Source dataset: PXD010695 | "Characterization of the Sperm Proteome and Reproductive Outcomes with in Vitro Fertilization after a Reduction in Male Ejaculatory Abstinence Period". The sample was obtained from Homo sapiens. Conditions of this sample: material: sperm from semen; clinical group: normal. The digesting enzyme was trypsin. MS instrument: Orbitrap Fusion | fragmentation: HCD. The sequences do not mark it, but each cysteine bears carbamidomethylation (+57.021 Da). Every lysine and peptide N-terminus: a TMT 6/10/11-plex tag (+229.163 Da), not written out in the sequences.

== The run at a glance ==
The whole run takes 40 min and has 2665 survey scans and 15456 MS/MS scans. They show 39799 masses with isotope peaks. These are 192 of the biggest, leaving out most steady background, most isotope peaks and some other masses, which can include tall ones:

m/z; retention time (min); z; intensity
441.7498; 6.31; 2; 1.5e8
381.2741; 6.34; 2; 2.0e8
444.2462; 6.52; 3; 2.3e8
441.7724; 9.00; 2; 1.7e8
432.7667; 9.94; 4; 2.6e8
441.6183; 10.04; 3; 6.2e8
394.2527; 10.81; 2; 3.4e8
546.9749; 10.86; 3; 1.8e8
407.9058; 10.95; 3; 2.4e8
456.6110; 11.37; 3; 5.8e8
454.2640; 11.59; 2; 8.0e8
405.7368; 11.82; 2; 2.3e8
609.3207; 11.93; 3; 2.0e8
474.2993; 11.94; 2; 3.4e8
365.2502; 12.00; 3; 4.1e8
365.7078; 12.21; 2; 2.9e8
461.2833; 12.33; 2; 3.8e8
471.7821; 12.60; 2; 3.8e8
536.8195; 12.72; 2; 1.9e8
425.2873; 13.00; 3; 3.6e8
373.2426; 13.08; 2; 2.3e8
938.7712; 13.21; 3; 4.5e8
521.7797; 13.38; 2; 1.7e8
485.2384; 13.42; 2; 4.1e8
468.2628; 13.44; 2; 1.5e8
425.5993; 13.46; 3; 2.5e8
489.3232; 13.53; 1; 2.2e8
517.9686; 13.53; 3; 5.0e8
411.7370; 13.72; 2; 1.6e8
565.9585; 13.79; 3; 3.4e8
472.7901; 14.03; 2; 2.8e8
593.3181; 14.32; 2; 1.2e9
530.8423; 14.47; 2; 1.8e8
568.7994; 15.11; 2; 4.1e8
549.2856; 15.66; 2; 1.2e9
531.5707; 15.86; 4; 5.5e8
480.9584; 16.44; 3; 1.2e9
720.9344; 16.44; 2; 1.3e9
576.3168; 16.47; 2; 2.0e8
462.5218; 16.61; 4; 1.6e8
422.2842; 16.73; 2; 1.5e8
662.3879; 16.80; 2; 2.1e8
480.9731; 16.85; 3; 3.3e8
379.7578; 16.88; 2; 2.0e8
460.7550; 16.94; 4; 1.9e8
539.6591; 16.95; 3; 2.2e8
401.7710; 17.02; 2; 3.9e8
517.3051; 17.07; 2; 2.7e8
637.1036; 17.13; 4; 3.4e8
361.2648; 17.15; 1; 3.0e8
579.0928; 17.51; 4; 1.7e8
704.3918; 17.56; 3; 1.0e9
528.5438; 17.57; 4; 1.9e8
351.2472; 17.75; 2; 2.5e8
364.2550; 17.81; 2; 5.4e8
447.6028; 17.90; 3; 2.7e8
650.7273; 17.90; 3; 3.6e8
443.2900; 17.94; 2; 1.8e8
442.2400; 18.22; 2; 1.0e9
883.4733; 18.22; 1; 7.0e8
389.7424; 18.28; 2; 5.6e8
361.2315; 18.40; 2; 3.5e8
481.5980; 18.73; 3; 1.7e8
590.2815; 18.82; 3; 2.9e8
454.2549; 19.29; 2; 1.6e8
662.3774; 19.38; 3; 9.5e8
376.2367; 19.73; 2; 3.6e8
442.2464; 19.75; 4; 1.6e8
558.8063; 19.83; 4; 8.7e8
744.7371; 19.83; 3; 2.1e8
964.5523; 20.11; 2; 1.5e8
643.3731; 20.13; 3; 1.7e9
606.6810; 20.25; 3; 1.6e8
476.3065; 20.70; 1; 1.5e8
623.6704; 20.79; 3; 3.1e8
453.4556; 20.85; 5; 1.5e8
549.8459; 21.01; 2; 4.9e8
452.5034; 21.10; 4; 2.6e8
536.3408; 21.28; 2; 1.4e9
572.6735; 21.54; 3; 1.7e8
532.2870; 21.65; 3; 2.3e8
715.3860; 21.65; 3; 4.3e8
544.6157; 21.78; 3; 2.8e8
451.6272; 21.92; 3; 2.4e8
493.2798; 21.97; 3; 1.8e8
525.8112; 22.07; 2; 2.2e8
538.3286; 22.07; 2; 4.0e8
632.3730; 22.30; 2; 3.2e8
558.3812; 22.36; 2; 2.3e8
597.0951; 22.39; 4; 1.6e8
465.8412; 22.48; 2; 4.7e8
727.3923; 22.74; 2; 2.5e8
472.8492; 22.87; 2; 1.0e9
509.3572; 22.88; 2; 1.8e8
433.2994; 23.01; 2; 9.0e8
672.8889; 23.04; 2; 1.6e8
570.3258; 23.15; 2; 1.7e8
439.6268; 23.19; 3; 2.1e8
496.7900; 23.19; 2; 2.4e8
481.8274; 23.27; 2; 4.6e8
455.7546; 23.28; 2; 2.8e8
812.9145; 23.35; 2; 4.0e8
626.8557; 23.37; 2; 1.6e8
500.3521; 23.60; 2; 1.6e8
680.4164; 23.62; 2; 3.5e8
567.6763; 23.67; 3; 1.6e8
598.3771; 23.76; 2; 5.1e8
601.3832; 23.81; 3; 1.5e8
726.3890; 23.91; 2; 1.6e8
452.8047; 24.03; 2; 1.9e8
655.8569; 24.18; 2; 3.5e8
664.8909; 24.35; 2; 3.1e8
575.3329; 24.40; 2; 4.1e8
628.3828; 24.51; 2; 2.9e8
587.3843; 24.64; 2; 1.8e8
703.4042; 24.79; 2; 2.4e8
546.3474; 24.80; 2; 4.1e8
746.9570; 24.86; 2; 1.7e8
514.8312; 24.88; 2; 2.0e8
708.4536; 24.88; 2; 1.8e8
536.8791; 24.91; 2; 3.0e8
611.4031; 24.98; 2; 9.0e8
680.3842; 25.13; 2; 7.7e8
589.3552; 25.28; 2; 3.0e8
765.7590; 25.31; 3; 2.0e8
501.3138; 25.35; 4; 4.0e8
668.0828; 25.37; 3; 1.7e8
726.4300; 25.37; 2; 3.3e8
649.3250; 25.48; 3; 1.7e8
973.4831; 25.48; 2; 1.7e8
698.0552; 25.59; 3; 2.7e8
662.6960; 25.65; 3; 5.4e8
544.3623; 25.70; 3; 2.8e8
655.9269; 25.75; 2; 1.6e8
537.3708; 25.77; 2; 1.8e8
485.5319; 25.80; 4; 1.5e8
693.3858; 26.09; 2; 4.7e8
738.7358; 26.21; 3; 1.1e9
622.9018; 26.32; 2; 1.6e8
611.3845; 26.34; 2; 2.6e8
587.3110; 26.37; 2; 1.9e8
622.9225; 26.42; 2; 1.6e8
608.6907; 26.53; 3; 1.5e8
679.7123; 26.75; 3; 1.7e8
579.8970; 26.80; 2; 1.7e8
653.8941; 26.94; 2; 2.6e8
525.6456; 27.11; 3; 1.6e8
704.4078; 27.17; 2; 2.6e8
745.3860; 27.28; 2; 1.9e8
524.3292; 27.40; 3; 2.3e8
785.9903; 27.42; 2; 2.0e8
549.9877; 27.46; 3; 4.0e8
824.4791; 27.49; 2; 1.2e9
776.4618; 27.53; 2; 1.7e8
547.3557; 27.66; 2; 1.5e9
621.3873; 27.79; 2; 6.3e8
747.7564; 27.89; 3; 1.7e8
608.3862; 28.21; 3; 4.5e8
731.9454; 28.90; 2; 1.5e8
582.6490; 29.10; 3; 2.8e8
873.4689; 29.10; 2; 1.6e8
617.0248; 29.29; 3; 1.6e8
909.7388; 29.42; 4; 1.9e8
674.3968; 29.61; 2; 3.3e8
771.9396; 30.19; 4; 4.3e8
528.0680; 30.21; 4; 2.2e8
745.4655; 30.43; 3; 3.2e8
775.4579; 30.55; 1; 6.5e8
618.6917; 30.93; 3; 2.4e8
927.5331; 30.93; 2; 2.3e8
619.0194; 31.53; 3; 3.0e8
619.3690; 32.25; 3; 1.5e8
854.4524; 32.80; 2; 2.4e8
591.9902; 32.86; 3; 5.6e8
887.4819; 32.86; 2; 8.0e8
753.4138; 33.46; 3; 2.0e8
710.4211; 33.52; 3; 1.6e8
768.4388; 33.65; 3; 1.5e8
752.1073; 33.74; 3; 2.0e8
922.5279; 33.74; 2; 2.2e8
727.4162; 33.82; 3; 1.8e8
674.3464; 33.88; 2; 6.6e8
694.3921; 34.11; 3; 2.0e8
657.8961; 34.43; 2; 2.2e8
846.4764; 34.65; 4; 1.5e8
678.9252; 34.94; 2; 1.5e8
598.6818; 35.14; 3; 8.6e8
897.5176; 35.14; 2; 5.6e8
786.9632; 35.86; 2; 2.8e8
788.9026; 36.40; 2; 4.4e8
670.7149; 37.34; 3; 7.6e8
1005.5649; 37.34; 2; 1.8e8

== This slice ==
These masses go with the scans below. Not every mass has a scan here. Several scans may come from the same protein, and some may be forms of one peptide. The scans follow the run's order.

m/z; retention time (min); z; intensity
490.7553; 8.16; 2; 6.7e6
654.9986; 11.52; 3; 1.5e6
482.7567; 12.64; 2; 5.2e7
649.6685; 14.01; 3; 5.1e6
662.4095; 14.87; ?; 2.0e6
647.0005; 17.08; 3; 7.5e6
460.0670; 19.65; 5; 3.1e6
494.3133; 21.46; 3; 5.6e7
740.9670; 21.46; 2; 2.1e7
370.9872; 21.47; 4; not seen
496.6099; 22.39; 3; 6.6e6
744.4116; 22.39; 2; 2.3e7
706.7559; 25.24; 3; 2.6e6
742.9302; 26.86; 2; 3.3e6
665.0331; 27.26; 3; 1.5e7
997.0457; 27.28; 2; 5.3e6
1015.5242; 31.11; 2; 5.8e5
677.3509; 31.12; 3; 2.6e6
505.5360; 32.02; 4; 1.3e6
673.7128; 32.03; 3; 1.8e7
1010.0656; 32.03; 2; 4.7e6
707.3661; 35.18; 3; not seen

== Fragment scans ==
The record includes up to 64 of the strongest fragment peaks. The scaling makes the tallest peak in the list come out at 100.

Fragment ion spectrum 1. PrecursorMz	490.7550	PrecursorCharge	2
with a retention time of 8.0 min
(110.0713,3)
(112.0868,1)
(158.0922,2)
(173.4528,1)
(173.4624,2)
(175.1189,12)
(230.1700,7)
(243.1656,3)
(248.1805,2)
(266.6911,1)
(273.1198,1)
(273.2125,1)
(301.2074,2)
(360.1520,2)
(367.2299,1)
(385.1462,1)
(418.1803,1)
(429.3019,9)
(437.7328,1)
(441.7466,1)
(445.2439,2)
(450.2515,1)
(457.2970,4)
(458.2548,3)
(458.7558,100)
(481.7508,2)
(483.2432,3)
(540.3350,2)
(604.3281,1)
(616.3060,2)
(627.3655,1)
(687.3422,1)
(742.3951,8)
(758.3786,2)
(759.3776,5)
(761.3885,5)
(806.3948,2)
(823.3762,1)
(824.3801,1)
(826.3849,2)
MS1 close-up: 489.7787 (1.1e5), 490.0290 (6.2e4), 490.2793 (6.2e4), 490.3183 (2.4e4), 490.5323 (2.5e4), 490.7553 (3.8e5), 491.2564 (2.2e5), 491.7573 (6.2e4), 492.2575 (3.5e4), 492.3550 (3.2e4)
Fragment ions: 458.7558 = parent-CH4SO²⁺ | 175.1189 = y1 | 429.3019 = a3 | 742.3951 = b6-CH4SO | 230.1700 = intact tag | 457.2970 = b3 | 806.3948 = b6 | 540.3350 = b4-CH4SO | 301.2074 = b1 | 481.7508 = parent-H2O²⁺ | 158.0922 = y1-NH3 | 616.3060 = y6-CH4SO | 360.1520 = y3-NH3 | 273.2125 = a1 | 273.1198 = y2-NH3 | 604.3281 = b4 | 627.3655 = b5-CH4SO | 112.0868 = imm. R-NH3
Peptide: AGVM[Oxidation]SDR
Confidence: 99%
Other candidates: nothing close

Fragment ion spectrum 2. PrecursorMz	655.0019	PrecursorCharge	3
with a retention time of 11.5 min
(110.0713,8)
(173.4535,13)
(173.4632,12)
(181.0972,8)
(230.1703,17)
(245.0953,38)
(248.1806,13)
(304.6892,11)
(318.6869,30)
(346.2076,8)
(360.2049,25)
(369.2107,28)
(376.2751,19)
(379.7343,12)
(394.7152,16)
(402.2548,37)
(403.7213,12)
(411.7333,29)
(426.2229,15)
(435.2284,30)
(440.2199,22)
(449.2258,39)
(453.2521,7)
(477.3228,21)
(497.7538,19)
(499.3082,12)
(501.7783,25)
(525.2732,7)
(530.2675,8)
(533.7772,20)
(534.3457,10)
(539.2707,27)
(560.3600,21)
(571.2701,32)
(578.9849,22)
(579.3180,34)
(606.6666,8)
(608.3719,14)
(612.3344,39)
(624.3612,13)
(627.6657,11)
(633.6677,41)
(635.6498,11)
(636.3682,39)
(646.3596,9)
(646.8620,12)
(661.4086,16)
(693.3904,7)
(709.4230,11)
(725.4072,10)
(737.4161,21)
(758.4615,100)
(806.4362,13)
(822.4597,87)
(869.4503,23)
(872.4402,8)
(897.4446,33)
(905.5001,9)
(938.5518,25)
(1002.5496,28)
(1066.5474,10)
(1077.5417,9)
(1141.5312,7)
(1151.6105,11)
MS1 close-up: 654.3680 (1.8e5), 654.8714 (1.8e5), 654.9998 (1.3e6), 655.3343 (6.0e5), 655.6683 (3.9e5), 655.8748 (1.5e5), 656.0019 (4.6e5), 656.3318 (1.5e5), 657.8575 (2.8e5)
Fragment ions: 758.4615 = y5-CH4SO | 822.4597 = y5 | 633.6677 = parent-CH4SO³⁺ | 636.3682 = b4 | 449.2258 = b6²⁺ | 245.0953 = internal PM[Oxidation] | 402.2548 = b2 | 897.4446 = b6 | 571.2701 = b8²⁺ | 318.6869 = b4²⁺ | 411.7333 = y5²⁺ | 369.2107 = b5²⁺ | 1002.5496 = y7-CH4SO | 360.2049 = b5-H2O²⁺ | 501.7783 = y7-CH4SO²⁺ | 869.4503 = a6 | 440.2199 = b6-H2O²⁺ | 560.3600 = y3-CH4SO | 737.4161 = b5 | 477.3228 = y2 | 533.7772 = y7²⁺ | 376.2751 = y1 | 497.7538 = b7²⁺ | 230.1703 = intact tag | 661.4086 = y4-CH4SO | 608.3719 = a4 | 624.3612 = y3 | 499.3082 = b3 | 379.7343 = y5-CH4SO²⁺ | 709.4230 = a5 | 1066.5474 = y7 | 725.4072 = y4 | 1077.5417 = b8-CH4SO | 905.5001 = y6-CH4SO | 110.0713 = imm. H | 1141.5312 = b8
Peptide: TAPHTCPM[Oxidation]PTM[Oxidation]TK
Confidence: 99%
Other candidates: nothing close

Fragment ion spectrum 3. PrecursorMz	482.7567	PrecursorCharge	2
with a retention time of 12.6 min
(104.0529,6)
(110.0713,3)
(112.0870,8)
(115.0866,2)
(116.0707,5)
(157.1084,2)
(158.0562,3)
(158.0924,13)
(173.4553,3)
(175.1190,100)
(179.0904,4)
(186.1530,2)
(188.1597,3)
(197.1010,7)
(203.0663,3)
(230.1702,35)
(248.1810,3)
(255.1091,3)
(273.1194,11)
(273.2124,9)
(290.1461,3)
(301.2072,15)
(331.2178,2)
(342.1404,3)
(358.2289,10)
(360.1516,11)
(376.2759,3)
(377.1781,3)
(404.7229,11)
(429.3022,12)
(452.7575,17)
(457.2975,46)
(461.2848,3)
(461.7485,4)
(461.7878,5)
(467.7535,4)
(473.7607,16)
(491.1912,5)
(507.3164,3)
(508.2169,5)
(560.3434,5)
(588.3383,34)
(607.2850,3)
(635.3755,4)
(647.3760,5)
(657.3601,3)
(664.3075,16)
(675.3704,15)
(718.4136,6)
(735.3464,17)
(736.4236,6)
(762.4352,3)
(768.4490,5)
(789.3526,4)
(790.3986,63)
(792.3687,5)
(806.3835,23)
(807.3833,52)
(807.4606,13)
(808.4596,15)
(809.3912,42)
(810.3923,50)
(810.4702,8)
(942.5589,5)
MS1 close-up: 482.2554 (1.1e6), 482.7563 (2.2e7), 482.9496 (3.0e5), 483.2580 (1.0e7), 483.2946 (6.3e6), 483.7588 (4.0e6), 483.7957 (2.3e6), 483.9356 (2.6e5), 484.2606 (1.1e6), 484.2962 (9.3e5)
Relative to scan 1, the neutral mass is about 16.00 Da lighter. Shared peaks include scan 1's b1, b3 and y1. Moved by the same mass: that scan's b4 to 588.3383, b6 to 790.3986.
Fragment ions: 175.1190 = y1 | 790.3986 = b6 | 457.2975 = b3 | 230.1702 = intact tag | 588.3383 = b4 | 664.3075 = y6 | 675.3704 = b5 | 301.2072 = b1 | 158.0924 = y1-NH3 | 429.3022 = a3 | 360.1516 = y3-NH3 | 273.1194 = y2-NH3 | 358.2289 = b2 | 273.2124 = a1 | 112.0870 = imm. R-NH3 | 104.0529 = imm. M | 508.2169 = y4 | 491.1912 = y4-NH3 | 560.3434 = a4 | 647.3760 = a5 | 203.0663 = internal SD | 657.3601 = b5-H2O | 377.1781 = y3 | 607.2850 = y5 | 290.1461 = y2 | 157.1084 = y1-H2O
Peptide: AGVMSDR
Confidence: 99%
Other candidates: nothing close

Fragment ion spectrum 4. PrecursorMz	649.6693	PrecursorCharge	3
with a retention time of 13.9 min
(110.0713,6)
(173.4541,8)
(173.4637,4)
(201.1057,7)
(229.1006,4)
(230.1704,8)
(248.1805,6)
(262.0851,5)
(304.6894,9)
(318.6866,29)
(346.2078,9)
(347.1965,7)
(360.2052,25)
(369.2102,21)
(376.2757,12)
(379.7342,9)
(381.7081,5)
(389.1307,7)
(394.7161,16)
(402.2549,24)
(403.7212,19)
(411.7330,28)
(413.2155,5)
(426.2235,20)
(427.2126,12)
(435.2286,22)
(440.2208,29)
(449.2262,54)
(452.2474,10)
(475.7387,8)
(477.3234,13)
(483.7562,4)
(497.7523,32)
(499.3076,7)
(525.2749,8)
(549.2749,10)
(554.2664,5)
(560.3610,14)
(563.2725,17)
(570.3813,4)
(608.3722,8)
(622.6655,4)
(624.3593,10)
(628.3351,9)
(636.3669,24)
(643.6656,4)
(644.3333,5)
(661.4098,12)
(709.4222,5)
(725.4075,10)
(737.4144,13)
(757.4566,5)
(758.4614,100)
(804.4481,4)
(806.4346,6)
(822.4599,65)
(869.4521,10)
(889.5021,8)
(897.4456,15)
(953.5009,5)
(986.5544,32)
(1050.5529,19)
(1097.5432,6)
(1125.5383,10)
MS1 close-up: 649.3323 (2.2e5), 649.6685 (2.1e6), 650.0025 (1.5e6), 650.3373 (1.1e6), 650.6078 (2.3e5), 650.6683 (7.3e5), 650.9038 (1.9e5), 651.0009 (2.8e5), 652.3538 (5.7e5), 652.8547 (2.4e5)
Against scan 2, this peptide measures about 16.00 Da lighter. The peaks in common include that scan's b6²⁺, b7²⁺, y1, y2, y3, y4, y5 and y5²⁺. Moved by the same mass, divided by the ion's charge: that scan's b8 to 1125.5383, b8²⁺ to 563.2725, y7 to 1050.5529.
Fragment ions: 758.4614 = y5-CH4SO | 822.4599 = y5 | 449.2262 = b6²⁺ | 986.5544 = y7-CH4SO | 497.7523 = b7²⁺ | 318.6866 = b4²⁺ | 440.2208 = b6-H2O²⁺ | 411.7330 = y5²⁺ | 360.2052 = b5-H2O²⁺ | 402.2549 = b2 | 636.3669 = b4 | 369.2102 = b5²⁺ | 1050.5529 = y7 | 563.2725 = b8²⁺ | 897.4456 = b6 | 560.3610 = y3-CH4SO | 737.4144 = b5 | 477.3234 = y2 | 376.2757 = y1 | 661.4098 = y4-CH4SO | 869.4521 = a6 | 1125.5383 = b8 | 725.4075 = y4 | 624.3593 = y3 | 379.7342 = y5-CH4SO²⁺ | 628.3351 = parent-CH4SO³⁺ | 608.3722 = a4 | 889.5021 = y6-CH4SO | 230.1704 = intact tag | 499.3076 = b3 | 201.1057 = internal PM-CO | 389.1307 = internal CPM | 1097.5432 = a8 | 110.0713 = imm. H | 953.5009 = y6 | 554.2664 = b8-H2O²⁺ | 709.4222 = a5 | 262.0851 = internal TC | 804.4481 = y5-H2O | 643.6656 = parent-H2O³⁺ | 229.1006 = internal PM
Peptide: TAPHTCPMPTM[Oxidation]TK
Confidence: 99%
Other candidates: nothing close

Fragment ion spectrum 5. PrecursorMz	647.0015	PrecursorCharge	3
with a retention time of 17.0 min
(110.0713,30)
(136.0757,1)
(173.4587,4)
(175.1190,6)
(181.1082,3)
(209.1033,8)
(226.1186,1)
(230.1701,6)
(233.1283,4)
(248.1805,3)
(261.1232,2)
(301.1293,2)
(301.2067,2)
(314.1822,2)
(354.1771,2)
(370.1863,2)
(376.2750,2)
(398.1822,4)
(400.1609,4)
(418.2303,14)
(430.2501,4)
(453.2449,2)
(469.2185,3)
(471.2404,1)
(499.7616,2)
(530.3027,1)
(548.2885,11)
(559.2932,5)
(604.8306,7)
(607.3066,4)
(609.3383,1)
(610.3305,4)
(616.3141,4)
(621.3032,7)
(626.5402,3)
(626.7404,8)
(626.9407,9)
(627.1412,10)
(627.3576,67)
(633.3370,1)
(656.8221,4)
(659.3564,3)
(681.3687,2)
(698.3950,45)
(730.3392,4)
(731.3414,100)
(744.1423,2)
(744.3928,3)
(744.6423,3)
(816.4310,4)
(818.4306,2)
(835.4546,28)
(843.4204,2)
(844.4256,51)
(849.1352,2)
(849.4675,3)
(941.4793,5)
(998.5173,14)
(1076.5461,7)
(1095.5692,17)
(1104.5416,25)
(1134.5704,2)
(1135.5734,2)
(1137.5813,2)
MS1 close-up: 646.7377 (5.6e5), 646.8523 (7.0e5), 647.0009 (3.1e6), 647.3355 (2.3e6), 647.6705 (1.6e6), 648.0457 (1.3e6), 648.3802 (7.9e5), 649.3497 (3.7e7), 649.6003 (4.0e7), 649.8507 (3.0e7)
Fragment ions: 731.3414 = b5 | 627.3576 = y5 | 844.4256 = b6 | 698.3950 = y6 | 110.0713 = imm. H | 835.4546 = y7 | 1104.5416 = b8 | 1095.5692 = y9 | 418.2303 = y7²⁺ | 998.5173 = y8 | 548.2885 = y9²⁺ | 209.1033 = internal HA | 1076.5461 = a8 | 621.3032 = b9²⁺ | 604.8306 = y10²⁺ | 230.1701 = intact tag | 175.1190 = y1 | 941.4793 = b7 | 559.2932 = b3 | 398.1822 = internal PYH | 233.1283 = internal PY-CO | 610.3305 = y5-NH3 | 616.3141 = b4 | 430.2501 = b2 | 816.4310 = a6 | 656.8221 = b10²⁺ | 469.2185 = internal PYHA | 181.1082 = internal HA-CO | 681.3687 = y6-NH3 | 314.1822 = y5²⁺ | 354.1771 = internal PQQ | 818.4306 = y7-NH3 | 499.7616 = y8²⁺ | 301.2067 = b1 | 453.2449 = internal PQQV | 261.1232 = internal PY | 301.1293 = internal YH | 136.0757 = imm. Y | 530.3027 = y4 | 226.1186 = internal PQ
Peptide: AEEGDIPYHAPQQVR
Confidence: 99%
Other candidates: nothing close

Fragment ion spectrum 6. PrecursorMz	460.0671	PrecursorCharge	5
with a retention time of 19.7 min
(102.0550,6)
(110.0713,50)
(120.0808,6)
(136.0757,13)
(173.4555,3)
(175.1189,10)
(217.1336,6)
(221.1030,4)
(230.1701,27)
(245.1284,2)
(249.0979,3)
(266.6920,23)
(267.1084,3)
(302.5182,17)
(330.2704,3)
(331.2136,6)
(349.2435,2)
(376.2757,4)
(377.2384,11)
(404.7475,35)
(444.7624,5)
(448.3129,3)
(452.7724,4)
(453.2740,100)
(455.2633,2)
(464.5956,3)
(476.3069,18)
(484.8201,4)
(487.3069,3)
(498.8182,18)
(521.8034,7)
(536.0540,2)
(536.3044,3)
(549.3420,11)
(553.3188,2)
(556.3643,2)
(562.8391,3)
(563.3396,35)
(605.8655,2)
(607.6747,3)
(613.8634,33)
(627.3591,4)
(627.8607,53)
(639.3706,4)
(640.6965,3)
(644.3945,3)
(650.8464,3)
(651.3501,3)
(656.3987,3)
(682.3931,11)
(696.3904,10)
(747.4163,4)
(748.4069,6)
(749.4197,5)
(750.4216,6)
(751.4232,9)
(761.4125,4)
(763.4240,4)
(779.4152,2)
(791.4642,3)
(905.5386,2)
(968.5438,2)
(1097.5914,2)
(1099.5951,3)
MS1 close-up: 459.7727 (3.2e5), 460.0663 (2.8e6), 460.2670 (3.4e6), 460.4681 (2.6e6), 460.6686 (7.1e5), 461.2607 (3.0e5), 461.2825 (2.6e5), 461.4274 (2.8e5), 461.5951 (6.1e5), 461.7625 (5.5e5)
Fragment ions: 453.2740 = y5²⁺ | 627.8607 = b6²⁺ | 110.0713 = imm. H | 563.3396 = b5²⁺ | 404.7475 = y4²⁺ | 230.1701 = intact tag | 266.6920 = y2²⁺ | 498.8182 = b4²⁺ | 476.3069 = b2 | 302.5182 = y5³⁺ | 136.0757 = imm. Y | 377.2384 = b1 | 696.3904 = b7²⁺ | 175.1189 = y1 | 521.8034 = y6²⁺ | 120.0808 = imm. F | 217.1336 = internal PF-CO | 102.0550 = imm. E | 331.2136 = y3²⁺ | 444.7624 = y5-NH3²⁺ | 639.3706 = b3 | 791.4642 = y4-NH3 | 267.1084 = internal EH | 640.6965 = y11³⁺ | 651.3501 = y8²⁺+i | 607.6747 = y10³⁺ | 487.3069 = internal KE | 650.8464 = y8²⁺ | 464.5956 = b7³⁺ | 448.3129 = a2 | 249.0979 = internal EH-H2O | 644.3945 = y3-NH3 | 349.2435 = a1 | 245.1284 = internal PF | 905.5386 = y5 | 779.4152 = internal YKEE | 553.3188 = y9³⁺
Peptide: FVYKEEHPFEKR
Confidence: 99%
Other candidates: nothing close

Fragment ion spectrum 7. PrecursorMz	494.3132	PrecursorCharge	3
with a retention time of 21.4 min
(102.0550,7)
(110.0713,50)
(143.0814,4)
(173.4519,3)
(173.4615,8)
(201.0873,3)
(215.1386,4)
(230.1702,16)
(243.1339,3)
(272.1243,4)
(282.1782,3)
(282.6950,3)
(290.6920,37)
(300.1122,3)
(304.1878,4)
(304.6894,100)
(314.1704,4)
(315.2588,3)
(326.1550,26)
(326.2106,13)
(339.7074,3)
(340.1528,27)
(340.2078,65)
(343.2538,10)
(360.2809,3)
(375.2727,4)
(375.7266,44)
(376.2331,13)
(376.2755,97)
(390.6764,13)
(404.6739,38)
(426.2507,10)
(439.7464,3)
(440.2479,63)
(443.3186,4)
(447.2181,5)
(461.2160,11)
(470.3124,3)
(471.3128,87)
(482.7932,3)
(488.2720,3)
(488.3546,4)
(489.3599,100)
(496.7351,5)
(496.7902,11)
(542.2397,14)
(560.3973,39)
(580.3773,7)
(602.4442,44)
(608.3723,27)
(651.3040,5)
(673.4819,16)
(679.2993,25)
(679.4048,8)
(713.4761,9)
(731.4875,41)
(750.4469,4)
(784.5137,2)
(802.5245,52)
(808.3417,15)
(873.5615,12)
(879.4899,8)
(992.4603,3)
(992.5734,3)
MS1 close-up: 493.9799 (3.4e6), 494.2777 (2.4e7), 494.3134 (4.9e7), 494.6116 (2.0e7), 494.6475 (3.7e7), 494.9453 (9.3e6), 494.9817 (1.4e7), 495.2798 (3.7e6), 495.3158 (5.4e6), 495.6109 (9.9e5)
Fragment ions: 304.6894 = b3²⁺ | 489.3599 = y2 | 376.2755 = y1 | 471.3128 = b2 | 340.2078 = b4²⁺ | 440.2479 = b6²⁺ | 802.5245 = y5 | 110.0713 = imm. H | 602.4442 = y3 | 375.7266 = b5²⁺ | 731.4875 = y4 | 608.3723 = b3 | 230.1702 = intact tag | 873.5615 = y6 | 496.7902 = b7²⁺ | 343.2538 = b1 | 713.4761 = y4-H2O | 879.4899 = b6 | 679.4048 = b4 | 102.0550 = imm. E | 580.3773 = a3 | 314.1704 = internal AEL | 215.1386 = internal EL-CO | 443.3186 = a2 | 272.1243 = internal AAE | 143.0814 = internal AA | 750.4469 = b5 | 201.0873 = internal AE | 488.2720 = b7-NH3²⁺ | 992.5734 = b7 | 315.2588 = a1 | 243.1339 = internal EL | 784.5137 = y5-H2O
Peptide: LQHAAELIK
Confidence: 99%
Other candidates: nothing close

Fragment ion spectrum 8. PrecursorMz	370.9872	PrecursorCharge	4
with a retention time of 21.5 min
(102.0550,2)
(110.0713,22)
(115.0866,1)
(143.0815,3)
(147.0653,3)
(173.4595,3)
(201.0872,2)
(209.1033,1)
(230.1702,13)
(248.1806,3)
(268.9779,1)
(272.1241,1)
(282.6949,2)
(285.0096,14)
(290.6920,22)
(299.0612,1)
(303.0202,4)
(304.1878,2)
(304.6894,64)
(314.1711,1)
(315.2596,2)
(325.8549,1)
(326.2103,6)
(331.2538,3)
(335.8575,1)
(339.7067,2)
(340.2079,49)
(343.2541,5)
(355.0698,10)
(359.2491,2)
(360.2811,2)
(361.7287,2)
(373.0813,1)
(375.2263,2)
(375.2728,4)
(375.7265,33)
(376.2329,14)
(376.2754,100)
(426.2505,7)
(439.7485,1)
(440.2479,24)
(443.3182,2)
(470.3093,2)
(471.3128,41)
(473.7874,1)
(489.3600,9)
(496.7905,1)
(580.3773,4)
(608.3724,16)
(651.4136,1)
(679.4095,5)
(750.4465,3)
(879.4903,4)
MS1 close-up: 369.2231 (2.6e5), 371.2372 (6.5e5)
The same neutral mass as scan 7, in a different charge state and at about the same time. The peaks in common include that scan's b4²⁺, b5, b5²⁺, b6, b6²⁺, b7²⁺, y1 and y2.
Fragment ions: 376.2754 = y1 | 304.6894 = b3²⁺ | 340.2079 = b4²⁺ | 471.3128 = b2 | 375.7265 = b5²⁺ | 440.2479 = b6²⁺ | 110.0713 = imm. H | 608.3724 = b3 | 230.1702 = intact tag | 489.3600 = y2 | 679.4095 = b4 | 343.2541 = b1 | 580.3773 = a3 | 879.4903 = b6 | 750.4465 = b5 | 143.0815 = internal AA | 359.2491 = y1-NH3 | 443.3182 = a2 | 201.0872 = internal AE | 102.0550 = imm. E | 315.2596 = a1 | 496.7905 = b7²⁺ | 115.0866 = internal AA-CO | 314.1711 = internal AEL | 272.1241 = internal AAE | 651.4136 = a4 | 209.1033 = internal HA
Peptide: LQHAAELIK
Confidence: 99%
Other candidates: nothing close

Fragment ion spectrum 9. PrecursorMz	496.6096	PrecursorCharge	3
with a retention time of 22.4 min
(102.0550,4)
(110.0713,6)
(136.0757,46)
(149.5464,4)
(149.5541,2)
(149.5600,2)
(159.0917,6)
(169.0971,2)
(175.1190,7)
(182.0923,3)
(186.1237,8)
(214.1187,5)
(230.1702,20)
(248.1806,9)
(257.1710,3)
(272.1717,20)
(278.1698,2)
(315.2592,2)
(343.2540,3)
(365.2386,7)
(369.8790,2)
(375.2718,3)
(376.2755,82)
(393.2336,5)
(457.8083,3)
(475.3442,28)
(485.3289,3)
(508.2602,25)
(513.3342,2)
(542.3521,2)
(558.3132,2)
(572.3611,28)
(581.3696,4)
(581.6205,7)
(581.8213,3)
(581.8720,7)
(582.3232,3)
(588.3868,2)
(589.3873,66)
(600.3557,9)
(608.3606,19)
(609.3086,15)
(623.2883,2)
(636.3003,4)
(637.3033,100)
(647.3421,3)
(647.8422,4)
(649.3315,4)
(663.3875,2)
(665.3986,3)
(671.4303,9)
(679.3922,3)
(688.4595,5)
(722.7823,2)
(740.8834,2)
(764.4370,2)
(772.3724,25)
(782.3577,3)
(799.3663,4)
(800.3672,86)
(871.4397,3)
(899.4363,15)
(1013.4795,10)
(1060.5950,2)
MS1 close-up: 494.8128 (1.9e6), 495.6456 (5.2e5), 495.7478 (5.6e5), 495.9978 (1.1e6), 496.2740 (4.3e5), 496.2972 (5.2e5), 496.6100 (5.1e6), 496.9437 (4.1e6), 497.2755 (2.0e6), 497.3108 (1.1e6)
Fragment ions: 637.3033 = b3 | 800.3672 = b4 | 376.2755 = y1 | 589.3873 = y3 | 136.0757 = imm. Y | 572.3611 = y3-NH3 | 475.3442 = y2 | 772.3724 = a4 | 508.2602 = b2 | 230.1702 = intact tag | 609.3086 = a3 | 899.4363 = b5 | 1013.4795 = b6 | 671.4303 = y4-NH3 | 186.1237 = internal VN-CO | 365.2386 = a1 | 214.1187 = internal VN | 688.4595 = y4 | 393.2336 = b1 | 102.0550 = imm. E | 871.4397 = a5 | 782.3577 = b4-H2O
Peptide: YDEYVNVK
Confidence: 99%
Other candidates: nothing close

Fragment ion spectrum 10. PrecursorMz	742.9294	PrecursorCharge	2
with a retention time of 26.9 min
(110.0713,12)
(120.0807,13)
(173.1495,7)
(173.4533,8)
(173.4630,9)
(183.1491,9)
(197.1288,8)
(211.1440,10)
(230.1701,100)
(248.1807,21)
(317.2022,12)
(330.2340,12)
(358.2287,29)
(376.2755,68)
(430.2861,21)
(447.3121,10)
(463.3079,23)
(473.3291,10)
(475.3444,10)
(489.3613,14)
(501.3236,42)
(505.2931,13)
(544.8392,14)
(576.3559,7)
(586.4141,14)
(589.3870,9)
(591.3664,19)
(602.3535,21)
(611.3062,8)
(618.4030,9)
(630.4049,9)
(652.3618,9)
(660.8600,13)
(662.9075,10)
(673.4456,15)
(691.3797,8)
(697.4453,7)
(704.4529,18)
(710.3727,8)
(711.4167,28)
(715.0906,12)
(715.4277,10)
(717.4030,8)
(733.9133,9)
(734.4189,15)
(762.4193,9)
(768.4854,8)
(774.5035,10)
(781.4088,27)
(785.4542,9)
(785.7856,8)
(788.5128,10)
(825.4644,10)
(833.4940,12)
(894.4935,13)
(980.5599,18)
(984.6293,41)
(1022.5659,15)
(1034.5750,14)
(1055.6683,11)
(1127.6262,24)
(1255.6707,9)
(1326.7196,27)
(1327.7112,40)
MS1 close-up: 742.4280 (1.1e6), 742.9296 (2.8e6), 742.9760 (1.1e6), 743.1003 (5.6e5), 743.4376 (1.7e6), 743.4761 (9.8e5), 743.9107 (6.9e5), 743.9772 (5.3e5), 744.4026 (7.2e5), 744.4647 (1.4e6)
Fragment ions: 230.1701 = intact tag | 376.2755 = y1 | 358.2287 = b1 | 781.4088 = b4 | 1127.6262 = y7 | 463.3079 = y2 | 591.3664 = y3 | 980.5599 = y6 | 704.4529 = y4 | 734.4189 = parent-NH3²⁺ | 894.4935 = b5 | 505.2931 = b2 | 120.0807 = imm. F | 833.4940 = y5 | 330.2340 = a1 | 652.3618 = b3
Peptide: QFFEIQSK
Confidence: 99%
Other candidates: nothing close

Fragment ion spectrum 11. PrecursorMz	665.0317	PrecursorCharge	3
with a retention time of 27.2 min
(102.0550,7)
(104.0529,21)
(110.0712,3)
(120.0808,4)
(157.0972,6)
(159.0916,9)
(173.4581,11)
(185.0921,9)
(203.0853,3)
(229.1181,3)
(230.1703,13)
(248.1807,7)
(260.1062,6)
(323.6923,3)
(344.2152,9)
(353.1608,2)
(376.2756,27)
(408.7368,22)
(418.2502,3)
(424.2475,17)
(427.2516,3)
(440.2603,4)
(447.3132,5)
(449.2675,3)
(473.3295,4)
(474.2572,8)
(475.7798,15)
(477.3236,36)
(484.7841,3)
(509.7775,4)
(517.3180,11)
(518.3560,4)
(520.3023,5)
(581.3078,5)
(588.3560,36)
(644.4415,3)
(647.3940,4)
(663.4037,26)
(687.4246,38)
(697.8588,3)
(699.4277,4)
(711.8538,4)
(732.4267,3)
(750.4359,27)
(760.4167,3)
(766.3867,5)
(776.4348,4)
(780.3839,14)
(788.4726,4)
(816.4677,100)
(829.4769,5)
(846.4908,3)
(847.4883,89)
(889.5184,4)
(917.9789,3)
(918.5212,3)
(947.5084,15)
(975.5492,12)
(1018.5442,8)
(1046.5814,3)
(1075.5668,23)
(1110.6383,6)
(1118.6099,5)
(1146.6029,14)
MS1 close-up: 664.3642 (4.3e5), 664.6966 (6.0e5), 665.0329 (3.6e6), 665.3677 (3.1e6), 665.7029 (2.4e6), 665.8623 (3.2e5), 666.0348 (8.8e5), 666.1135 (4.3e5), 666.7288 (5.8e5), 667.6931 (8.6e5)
Fragment ions: 816.4677 = b6 | 847.4883 = y5 | 687.4246 = b5 | 588.3560 = b4 | 477.3236 = y2 | 750.4359 = y4 | 376.2756 = y1 | 663.4037 = y3 | 1075.5668 = b9 | 104.0529 = imm. M | 424.2475 = y5²⁺ | 947.5084 = b7 | 1146.6029 = b10 | 230.1703 = intact tag | 975.5492 = y7 | 517.3180 = b3 | 185.0921 = internal PS | 159.0916 = imm. W | 1018.5442 = b8 | 102.0550 = imm. E | 260.1062 = internal MAG | 157.0972 = internal PS-CO | 829.4769 = y5-H2O | 1118.6099 = a10 | 788.4726 = a6 | 203.0853 = internal MA | 1046.5814 = y8 | 732.4267 = y4-H2O | 229.1181 = internal VE | 418.2502 = b2 | 323.6923 = y3-NH3²⁺ | 918.5212 = y6
Peptide: TSVAVEMAGAPSWTK
Confidence: 99%
Other candidates: nothing close

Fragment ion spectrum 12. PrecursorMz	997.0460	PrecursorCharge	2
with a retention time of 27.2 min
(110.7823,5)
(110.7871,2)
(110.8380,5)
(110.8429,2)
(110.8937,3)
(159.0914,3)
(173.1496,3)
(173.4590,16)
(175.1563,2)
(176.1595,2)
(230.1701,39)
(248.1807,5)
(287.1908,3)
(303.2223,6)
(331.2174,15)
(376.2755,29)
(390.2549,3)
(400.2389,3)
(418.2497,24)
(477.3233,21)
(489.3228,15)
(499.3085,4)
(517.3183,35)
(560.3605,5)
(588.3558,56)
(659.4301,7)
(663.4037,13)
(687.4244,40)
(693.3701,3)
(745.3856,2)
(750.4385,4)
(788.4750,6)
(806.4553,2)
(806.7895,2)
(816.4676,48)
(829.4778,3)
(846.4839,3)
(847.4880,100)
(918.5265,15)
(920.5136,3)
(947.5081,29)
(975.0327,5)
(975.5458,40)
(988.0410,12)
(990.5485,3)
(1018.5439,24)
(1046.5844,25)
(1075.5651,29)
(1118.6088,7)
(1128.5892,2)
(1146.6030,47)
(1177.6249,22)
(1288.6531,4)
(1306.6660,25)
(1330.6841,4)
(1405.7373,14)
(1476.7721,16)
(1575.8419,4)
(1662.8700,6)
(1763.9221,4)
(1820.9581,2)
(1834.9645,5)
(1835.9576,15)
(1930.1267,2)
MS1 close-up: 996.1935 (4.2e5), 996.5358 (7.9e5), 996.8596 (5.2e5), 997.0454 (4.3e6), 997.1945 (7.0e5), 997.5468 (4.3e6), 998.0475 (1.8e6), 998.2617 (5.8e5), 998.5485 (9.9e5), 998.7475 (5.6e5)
The same neutral mass as scan 11, at another charge and at about the same time. The peaks in common include that scan's y1, y2, y3, y4, y5, y6, y7 and y8.
Fragment ions: 847.4880 = y5 | 588.3558 = b4 | 816.4676 = b6 | 1146.6030 = b10 | 975.5458 = y7 | 687.4244 = b5 | 230.1701 = intact tag | 517.3183 = b3 | 1075.5651 = b9 | 376.2755 = y1 | 947.5081 = b7 | 1306.6660 = y10 | 1046.5844 = y8 | 418.2497 = b2 | 1018.5439 = b8 | 1177.6249 = y9 | 477.3233 = y2 | 1476.7721 = y12 | 918.5265 = y6 | 489.3228 = a3 | 331.2174 = b1 | 1405.7373 = y11 | 663.4037 = y3 | 988.0410 = parent-H2O²⁺ | 1118.6088 = a10 | 659.4301 = a5 | 303.2223 = a1 | 788.4750 = a6 | 1662.8700 = y14 | 560.3605 = a4 | 499.3085 = b3-H2O | 750.4385 = y4 | 1330.6841 = b12 | 1575.8419 = y13 | 1288.6531 = y10-H2O | 829.4778 = y5-H2O | 390.2549 = a2 | 159.0914 = imm. W | 400.2389 = b2-H2O | 990.5485 = a8 | 1128.5892 = b10-H2O
Peptide: TSVAVEMAGAPSWTK
Confidence: 99%
Other candidates: nothing close

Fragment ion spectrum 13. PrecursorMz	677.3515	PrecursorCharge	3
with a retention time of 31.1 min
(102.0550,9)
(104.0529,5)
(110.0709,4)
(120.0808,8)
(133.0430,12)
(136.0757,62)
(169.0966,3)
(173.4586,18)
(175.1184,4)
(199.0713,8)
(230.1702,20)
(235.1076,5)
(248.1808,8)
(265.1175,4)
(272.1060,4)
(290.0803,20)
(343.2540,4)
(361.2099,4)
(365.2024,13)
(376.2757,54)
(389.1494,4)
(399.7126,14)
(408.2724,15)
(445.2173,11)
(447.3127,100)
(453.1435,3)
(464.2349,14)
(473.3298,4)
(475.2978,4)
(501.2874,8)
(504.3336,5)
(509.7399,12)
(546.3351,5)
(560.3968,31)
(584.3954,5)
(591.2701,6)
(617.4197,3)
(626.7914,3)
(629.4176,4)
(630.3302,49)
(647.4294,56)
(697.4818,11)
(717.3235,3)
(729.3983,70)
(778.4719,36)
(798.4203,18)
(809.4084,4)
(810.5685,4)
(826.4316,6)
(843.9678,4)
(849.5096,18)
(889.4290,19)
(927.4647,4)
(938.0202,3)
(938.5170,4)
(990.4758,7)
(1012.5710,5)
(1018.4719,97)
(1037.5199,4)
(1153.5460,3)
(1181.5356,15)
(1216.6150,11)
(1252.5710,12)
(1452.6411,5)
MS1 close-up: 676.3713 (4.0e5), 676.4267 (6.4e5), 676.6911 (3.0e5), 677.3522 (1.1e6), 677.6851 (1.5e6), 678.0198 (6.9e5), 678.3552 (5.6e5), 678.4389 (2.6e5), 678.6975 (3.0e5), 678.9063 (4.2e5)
Fragment ions: 447.3127 = y2 | 1018.4719 = b7 | 729.3983 = b5 | 136.0757 = imm. Y | 647.4294 = y4 | 376.2757 = y1 | 630.3302 = b4 | 778.4719 = y5 | 560.3968 = y3 | 290.0803 = internal CE | 230.1702 = intact tag | 889.4290 = b6 | 849.5096 = y6 | 1181.5356 = b8 | 133.0430 = imm. C(cam) | 1252.5710 = b9 | 102.0550 = imm. E | 501.2874 = b3 | 990.4758 = a7 | 104.0529 = imm. M | 1452.6411 = b11-H2O | 1012.5710 = y7 | 235.1076 = internal YA | 629.4176 = y4-H2O | 389.1494 = internal EVC | 1153.5460 = a8 | 453.1435 = internal CEY
Peptide: EAAEVCEYAMSLAK
Confidence: 99%
Other candidates: nothing close

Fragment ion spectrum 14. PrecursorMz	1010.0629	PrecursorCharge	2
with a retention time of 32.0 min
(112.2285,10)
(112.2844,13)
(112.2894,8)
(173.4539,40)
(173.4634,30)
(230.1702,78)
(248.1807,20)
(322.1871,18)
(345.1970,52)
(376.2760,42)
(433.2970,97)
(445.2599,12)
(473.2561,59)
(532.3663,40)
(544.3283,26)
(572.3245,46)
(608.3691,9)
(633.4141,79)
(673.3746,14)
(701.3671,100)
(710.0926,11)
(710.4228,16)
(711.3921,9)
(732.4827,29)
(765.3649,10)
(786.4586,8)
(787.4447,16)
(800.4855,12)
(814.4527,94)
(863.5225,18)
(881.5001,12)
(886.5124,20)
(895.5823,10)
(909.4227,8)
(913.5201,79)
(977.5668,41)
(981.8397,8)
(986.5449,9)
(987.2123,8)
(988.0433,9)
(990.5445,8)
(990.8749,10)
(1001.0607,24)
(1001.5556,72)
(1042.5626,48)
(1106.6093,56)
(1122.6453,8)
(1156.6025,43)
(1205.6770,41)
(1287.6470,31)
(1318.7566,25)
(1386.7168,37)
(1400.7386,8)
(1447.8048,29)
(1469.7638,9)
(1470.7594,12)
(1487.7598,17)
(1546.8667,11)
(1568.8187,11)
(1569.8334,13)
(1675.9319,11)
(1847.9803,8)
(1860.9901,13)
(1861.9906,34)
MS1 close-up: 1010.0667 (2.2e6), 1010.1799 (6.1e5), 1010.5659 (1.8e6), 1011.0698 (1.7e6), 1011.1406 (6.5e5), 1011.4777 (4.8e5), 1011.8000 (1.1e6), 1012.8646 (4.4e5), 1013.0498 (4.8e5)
Fragment ions: 701.3671 = b4 | 433.2970 = y2 | 814.4527 = b5 | 633.4141 = y4 | 913.5201 = b6 | 230.1702 = intact tag | 1001.5556 = parent-NH3²⁺ | 473.2561 = b2 | 1106.6093 = y8 | 345.1970 = b1 | 1042.5626 = b7 | 572.3245 = b3 | 1156.6025 = b8 | 376.2760 = y1 | 977.5668 = y7 | 1205.6770 = y9 | 532.3663 = y3 | 1386.7168 = b10 | 1287.6470 = b9 | 732.4827 = y5 | 1447.8048 = y11 | 544.3283 = a3 | 1318.7566 = y10 | 1001.0607 = parent-H2O²⁺ | 863.5225 = y6 | 1487.7598 = b11 | 673.3746 = a4 | 1569.8334 = b12-H2O+i | 445.2599 = a2 | 1470.7594 = b11-H2O+i | 1568.8187 = b12-H2O | 1546.8667 = y12 | 1469.7638 = b11-H2O | 786.4586 = a5
Peptide: DQVELVENMVTVGK
Confidence: 99%
Other candidates: nothing close

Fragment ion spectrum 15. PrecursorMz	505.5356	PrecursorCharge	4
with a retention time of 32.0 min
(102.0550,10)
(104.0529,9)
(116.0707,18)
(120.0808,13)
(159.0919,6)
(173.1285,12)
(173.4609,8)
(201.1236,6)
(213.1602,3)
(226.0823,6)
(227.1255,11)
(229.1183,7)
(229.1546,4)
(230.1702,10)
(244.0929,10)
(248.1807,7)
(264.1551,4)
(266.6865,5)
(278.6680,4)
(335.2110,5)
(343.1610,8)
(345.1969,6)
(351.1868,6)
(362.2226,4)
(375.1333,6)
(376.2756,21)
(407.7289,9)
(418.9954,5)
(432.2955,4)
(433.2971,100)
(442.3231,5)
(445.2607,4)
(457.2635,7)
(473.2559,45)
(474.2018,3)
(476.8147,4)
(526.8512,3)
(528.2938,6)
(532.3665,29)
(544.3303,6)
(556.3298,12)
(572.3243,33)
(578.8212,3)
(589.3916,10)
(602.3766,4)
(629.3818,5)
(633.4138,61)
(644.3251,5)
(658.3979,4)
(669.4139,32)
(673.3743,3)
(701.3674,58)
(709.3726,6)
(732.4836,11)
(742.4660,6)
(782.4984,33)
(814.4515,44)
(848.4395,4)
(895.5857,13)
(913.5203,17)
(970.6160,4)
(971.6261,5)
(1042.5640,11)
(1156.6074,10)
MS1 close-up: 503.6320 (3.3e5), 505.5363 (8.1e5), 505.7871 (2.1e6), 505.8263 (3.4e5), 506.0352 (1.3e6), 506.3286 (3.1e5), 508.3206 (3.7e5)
Same neutral mass as scan 14, at another charge and at about the same time. Recurring here: that scan's b6, b7, b8, y1, y2, y3, y4 and y5.
Fragment ions: 433.2971 = y2 | 633.4138 = y4 | 701.3674 = b4 | 473.2559 = b2 | 814.4515 = b5 | 572.3243 = b3 | 532.3665 = y3 | 376.2756 = y1 | 913.5203 = b6 | 173.1285 = internal VT-CO | 1042.5640 = b7 | 732.4836 = y5 | 102.0550 = imm. E | 230.1702 = intact tag | 244.0929 = internal EN | 1156.6074 = b8 | 104.0529 = imm. M | 343.1610 = internal VEN | 229.1183 = internal VE | 201.1236 = internal VT | 544.3303 = a3 | 226.0823 = internal EN-H2O | 375.1333 = internal ENM | 345.1969 = b1 | 266.6865 = y3²⁺ | 445.2607 = a2 | 673.3743 = a4 | 213.1602 = internal LV | 474.2018 = internal VENM
Peptide: DQVELVENMVTVGK
Confidence: 99%
Other candidates: nothing close

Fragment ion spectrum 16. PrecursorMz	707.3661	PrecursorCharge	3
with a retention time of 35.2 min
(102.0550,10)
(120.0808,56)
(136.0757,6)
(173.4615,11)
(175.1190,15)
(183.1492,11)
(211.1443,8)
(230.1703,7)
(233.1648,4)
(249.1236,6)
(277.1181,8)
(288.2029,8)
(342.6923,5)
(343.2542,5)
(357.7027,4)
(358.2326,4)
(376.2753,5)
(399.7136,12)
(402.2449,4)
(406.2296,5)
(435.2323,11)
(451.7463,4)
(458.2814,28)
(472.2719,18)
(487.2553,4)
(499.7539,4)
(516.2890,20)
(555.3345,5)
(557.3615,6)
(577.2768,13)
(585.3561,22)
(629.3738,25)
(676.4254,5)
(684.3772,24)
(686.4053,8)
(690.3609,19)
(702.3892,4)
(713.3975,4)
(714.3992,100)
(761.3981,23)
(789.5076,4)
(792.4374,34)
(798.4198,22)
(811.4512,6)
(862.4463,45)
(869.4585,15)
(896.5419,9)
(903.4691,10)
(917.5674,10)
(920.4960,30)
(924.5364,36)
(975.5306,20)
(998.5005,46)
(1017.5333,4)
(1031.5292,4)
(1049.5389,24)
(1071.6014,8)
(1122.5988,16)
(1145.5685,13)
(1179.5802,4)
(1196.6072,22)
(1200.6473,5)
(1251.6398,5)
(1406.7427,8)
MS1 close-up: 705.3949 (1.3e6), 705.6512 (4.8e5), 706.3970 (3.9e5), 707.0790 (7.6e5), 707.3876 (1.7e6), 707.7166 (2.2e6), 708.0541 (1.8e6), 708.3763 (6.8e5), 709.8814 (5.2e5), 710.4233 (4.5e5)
Fragment ions: 120.0808 = imm. F | 998.5005 = b7 | 862.4463 = y7 | 458.2814 = b2 | 684.3772 = b4 | 761.3981 = y6 | 798.4198 = b5 | 975.5306 = y8 | 690.3609 = y5 | 1122.5988 = y9 | 175.1190 = y1 | 869.4585 = b6 | 577.2768 = y4 | 1145.5685 = b8 | 102.0550 = imm. E | 277.1181 = internal EF | 288.2029 = y2 | 230.1703 = intact tag | 249.1236 = internal EF-CO | 555.3345 = b3 | 343.2542 = b1 | 1251.6398 = y10
Peptide: IDPENAEFLTALCELR
Confidence: 99%
Other candidates: nothing close
Likely co-fragmented peptide: QNLEPLFEQYINNLR, 3+, precursor 707.38. Ions: 402.2449 = y3 | 472.2719 = b2 | 516.2890 = y4 | 585.3561 = b3 | 629.3738 = y5 | 714.3992 = b4 | 792.4374 = y6 | 811.4512 = b5 | 920.4960 = y7 | 924.5364 = b6 | 1049.5389 = y8 | 1071.6014 = b7 | 1196.6072 = y9 | 1200.6473 = b8 | 1406.7427 = y11

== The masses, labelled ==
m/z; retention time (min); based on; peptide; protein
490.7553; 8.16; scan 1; AGVM[Oxidation]SDR; IQCN
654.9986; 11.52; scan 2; TAPHTCPM[Oxidation]PTM[Oxidation]TK; IQCN
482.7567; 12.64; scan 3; AGVMSDR; IQCN
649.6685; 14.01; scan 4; TAPHTCPMPTM[Oxidation]TK; IQCN
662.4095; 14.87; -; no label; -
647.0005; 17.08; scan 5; AEEGDIPYHAPQQVR; IQCN
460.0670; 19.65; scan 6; FVYKEEHPFEKR; GABARAP
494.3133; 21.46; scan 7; LQHAAELIK; PDCD6IP
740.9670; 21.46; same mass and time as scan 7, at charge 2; LQHAAELIK; PDCD6IP
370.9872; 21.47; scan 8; LQHAAELIK; PDCD6IP
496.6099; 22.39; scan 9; YDEYVNVK; PDCD6IP
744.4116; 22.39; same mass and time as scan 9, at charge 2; YDEYVNVK; PDCD6IP
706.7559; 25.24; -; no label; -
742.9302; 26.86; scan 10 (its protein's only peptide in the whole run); QFFEIQSK; OPTN (rests on one peptide)
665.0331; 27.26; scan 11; TSVAVEMAGAPSWTK; IQCN
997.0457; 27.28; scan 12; TSVAVEMAGAPSWTK; IQCN
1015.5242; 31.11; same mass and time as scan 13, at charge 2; EAAEVCEYAMSLAK; HEATR5B
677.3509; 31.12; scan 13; EAAEVCEYAMSLAK; HEATR5B
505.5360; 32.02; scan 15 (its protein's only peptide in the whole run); DQVELVENMVTVGK; HINT3 (rests on one peptide)
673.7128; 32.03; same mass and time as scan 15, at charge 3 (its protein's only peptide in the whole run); DQVELVENMVTVGK; HINT3 (rests on one peptide)
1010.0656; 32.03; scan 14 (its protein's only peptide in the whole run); DQVELVENMVTVGK; HINT3 (rests on one peptide)
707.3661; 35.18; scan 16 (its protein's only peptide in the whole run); IDPENAEFLTALCELR; IFIT5 (rests on one peptide)

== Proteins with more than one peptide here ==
- Scans 1, 2, 3, 4, 5, 11 and 12: 4 peptides of IQ domain-containing protein N (IQCN, Q9H0B3). These scans cover residues 158-172, 390-402, 622-636 and 1011-1017 of its 1180 residues.
- Scans 7, 8 and 9: 2 peptides of Programmed cell death 6-interacting protein (PDCD6IP, Q8WUM4). These scans cover residues 277-285 and 291-298 of its 868 residues.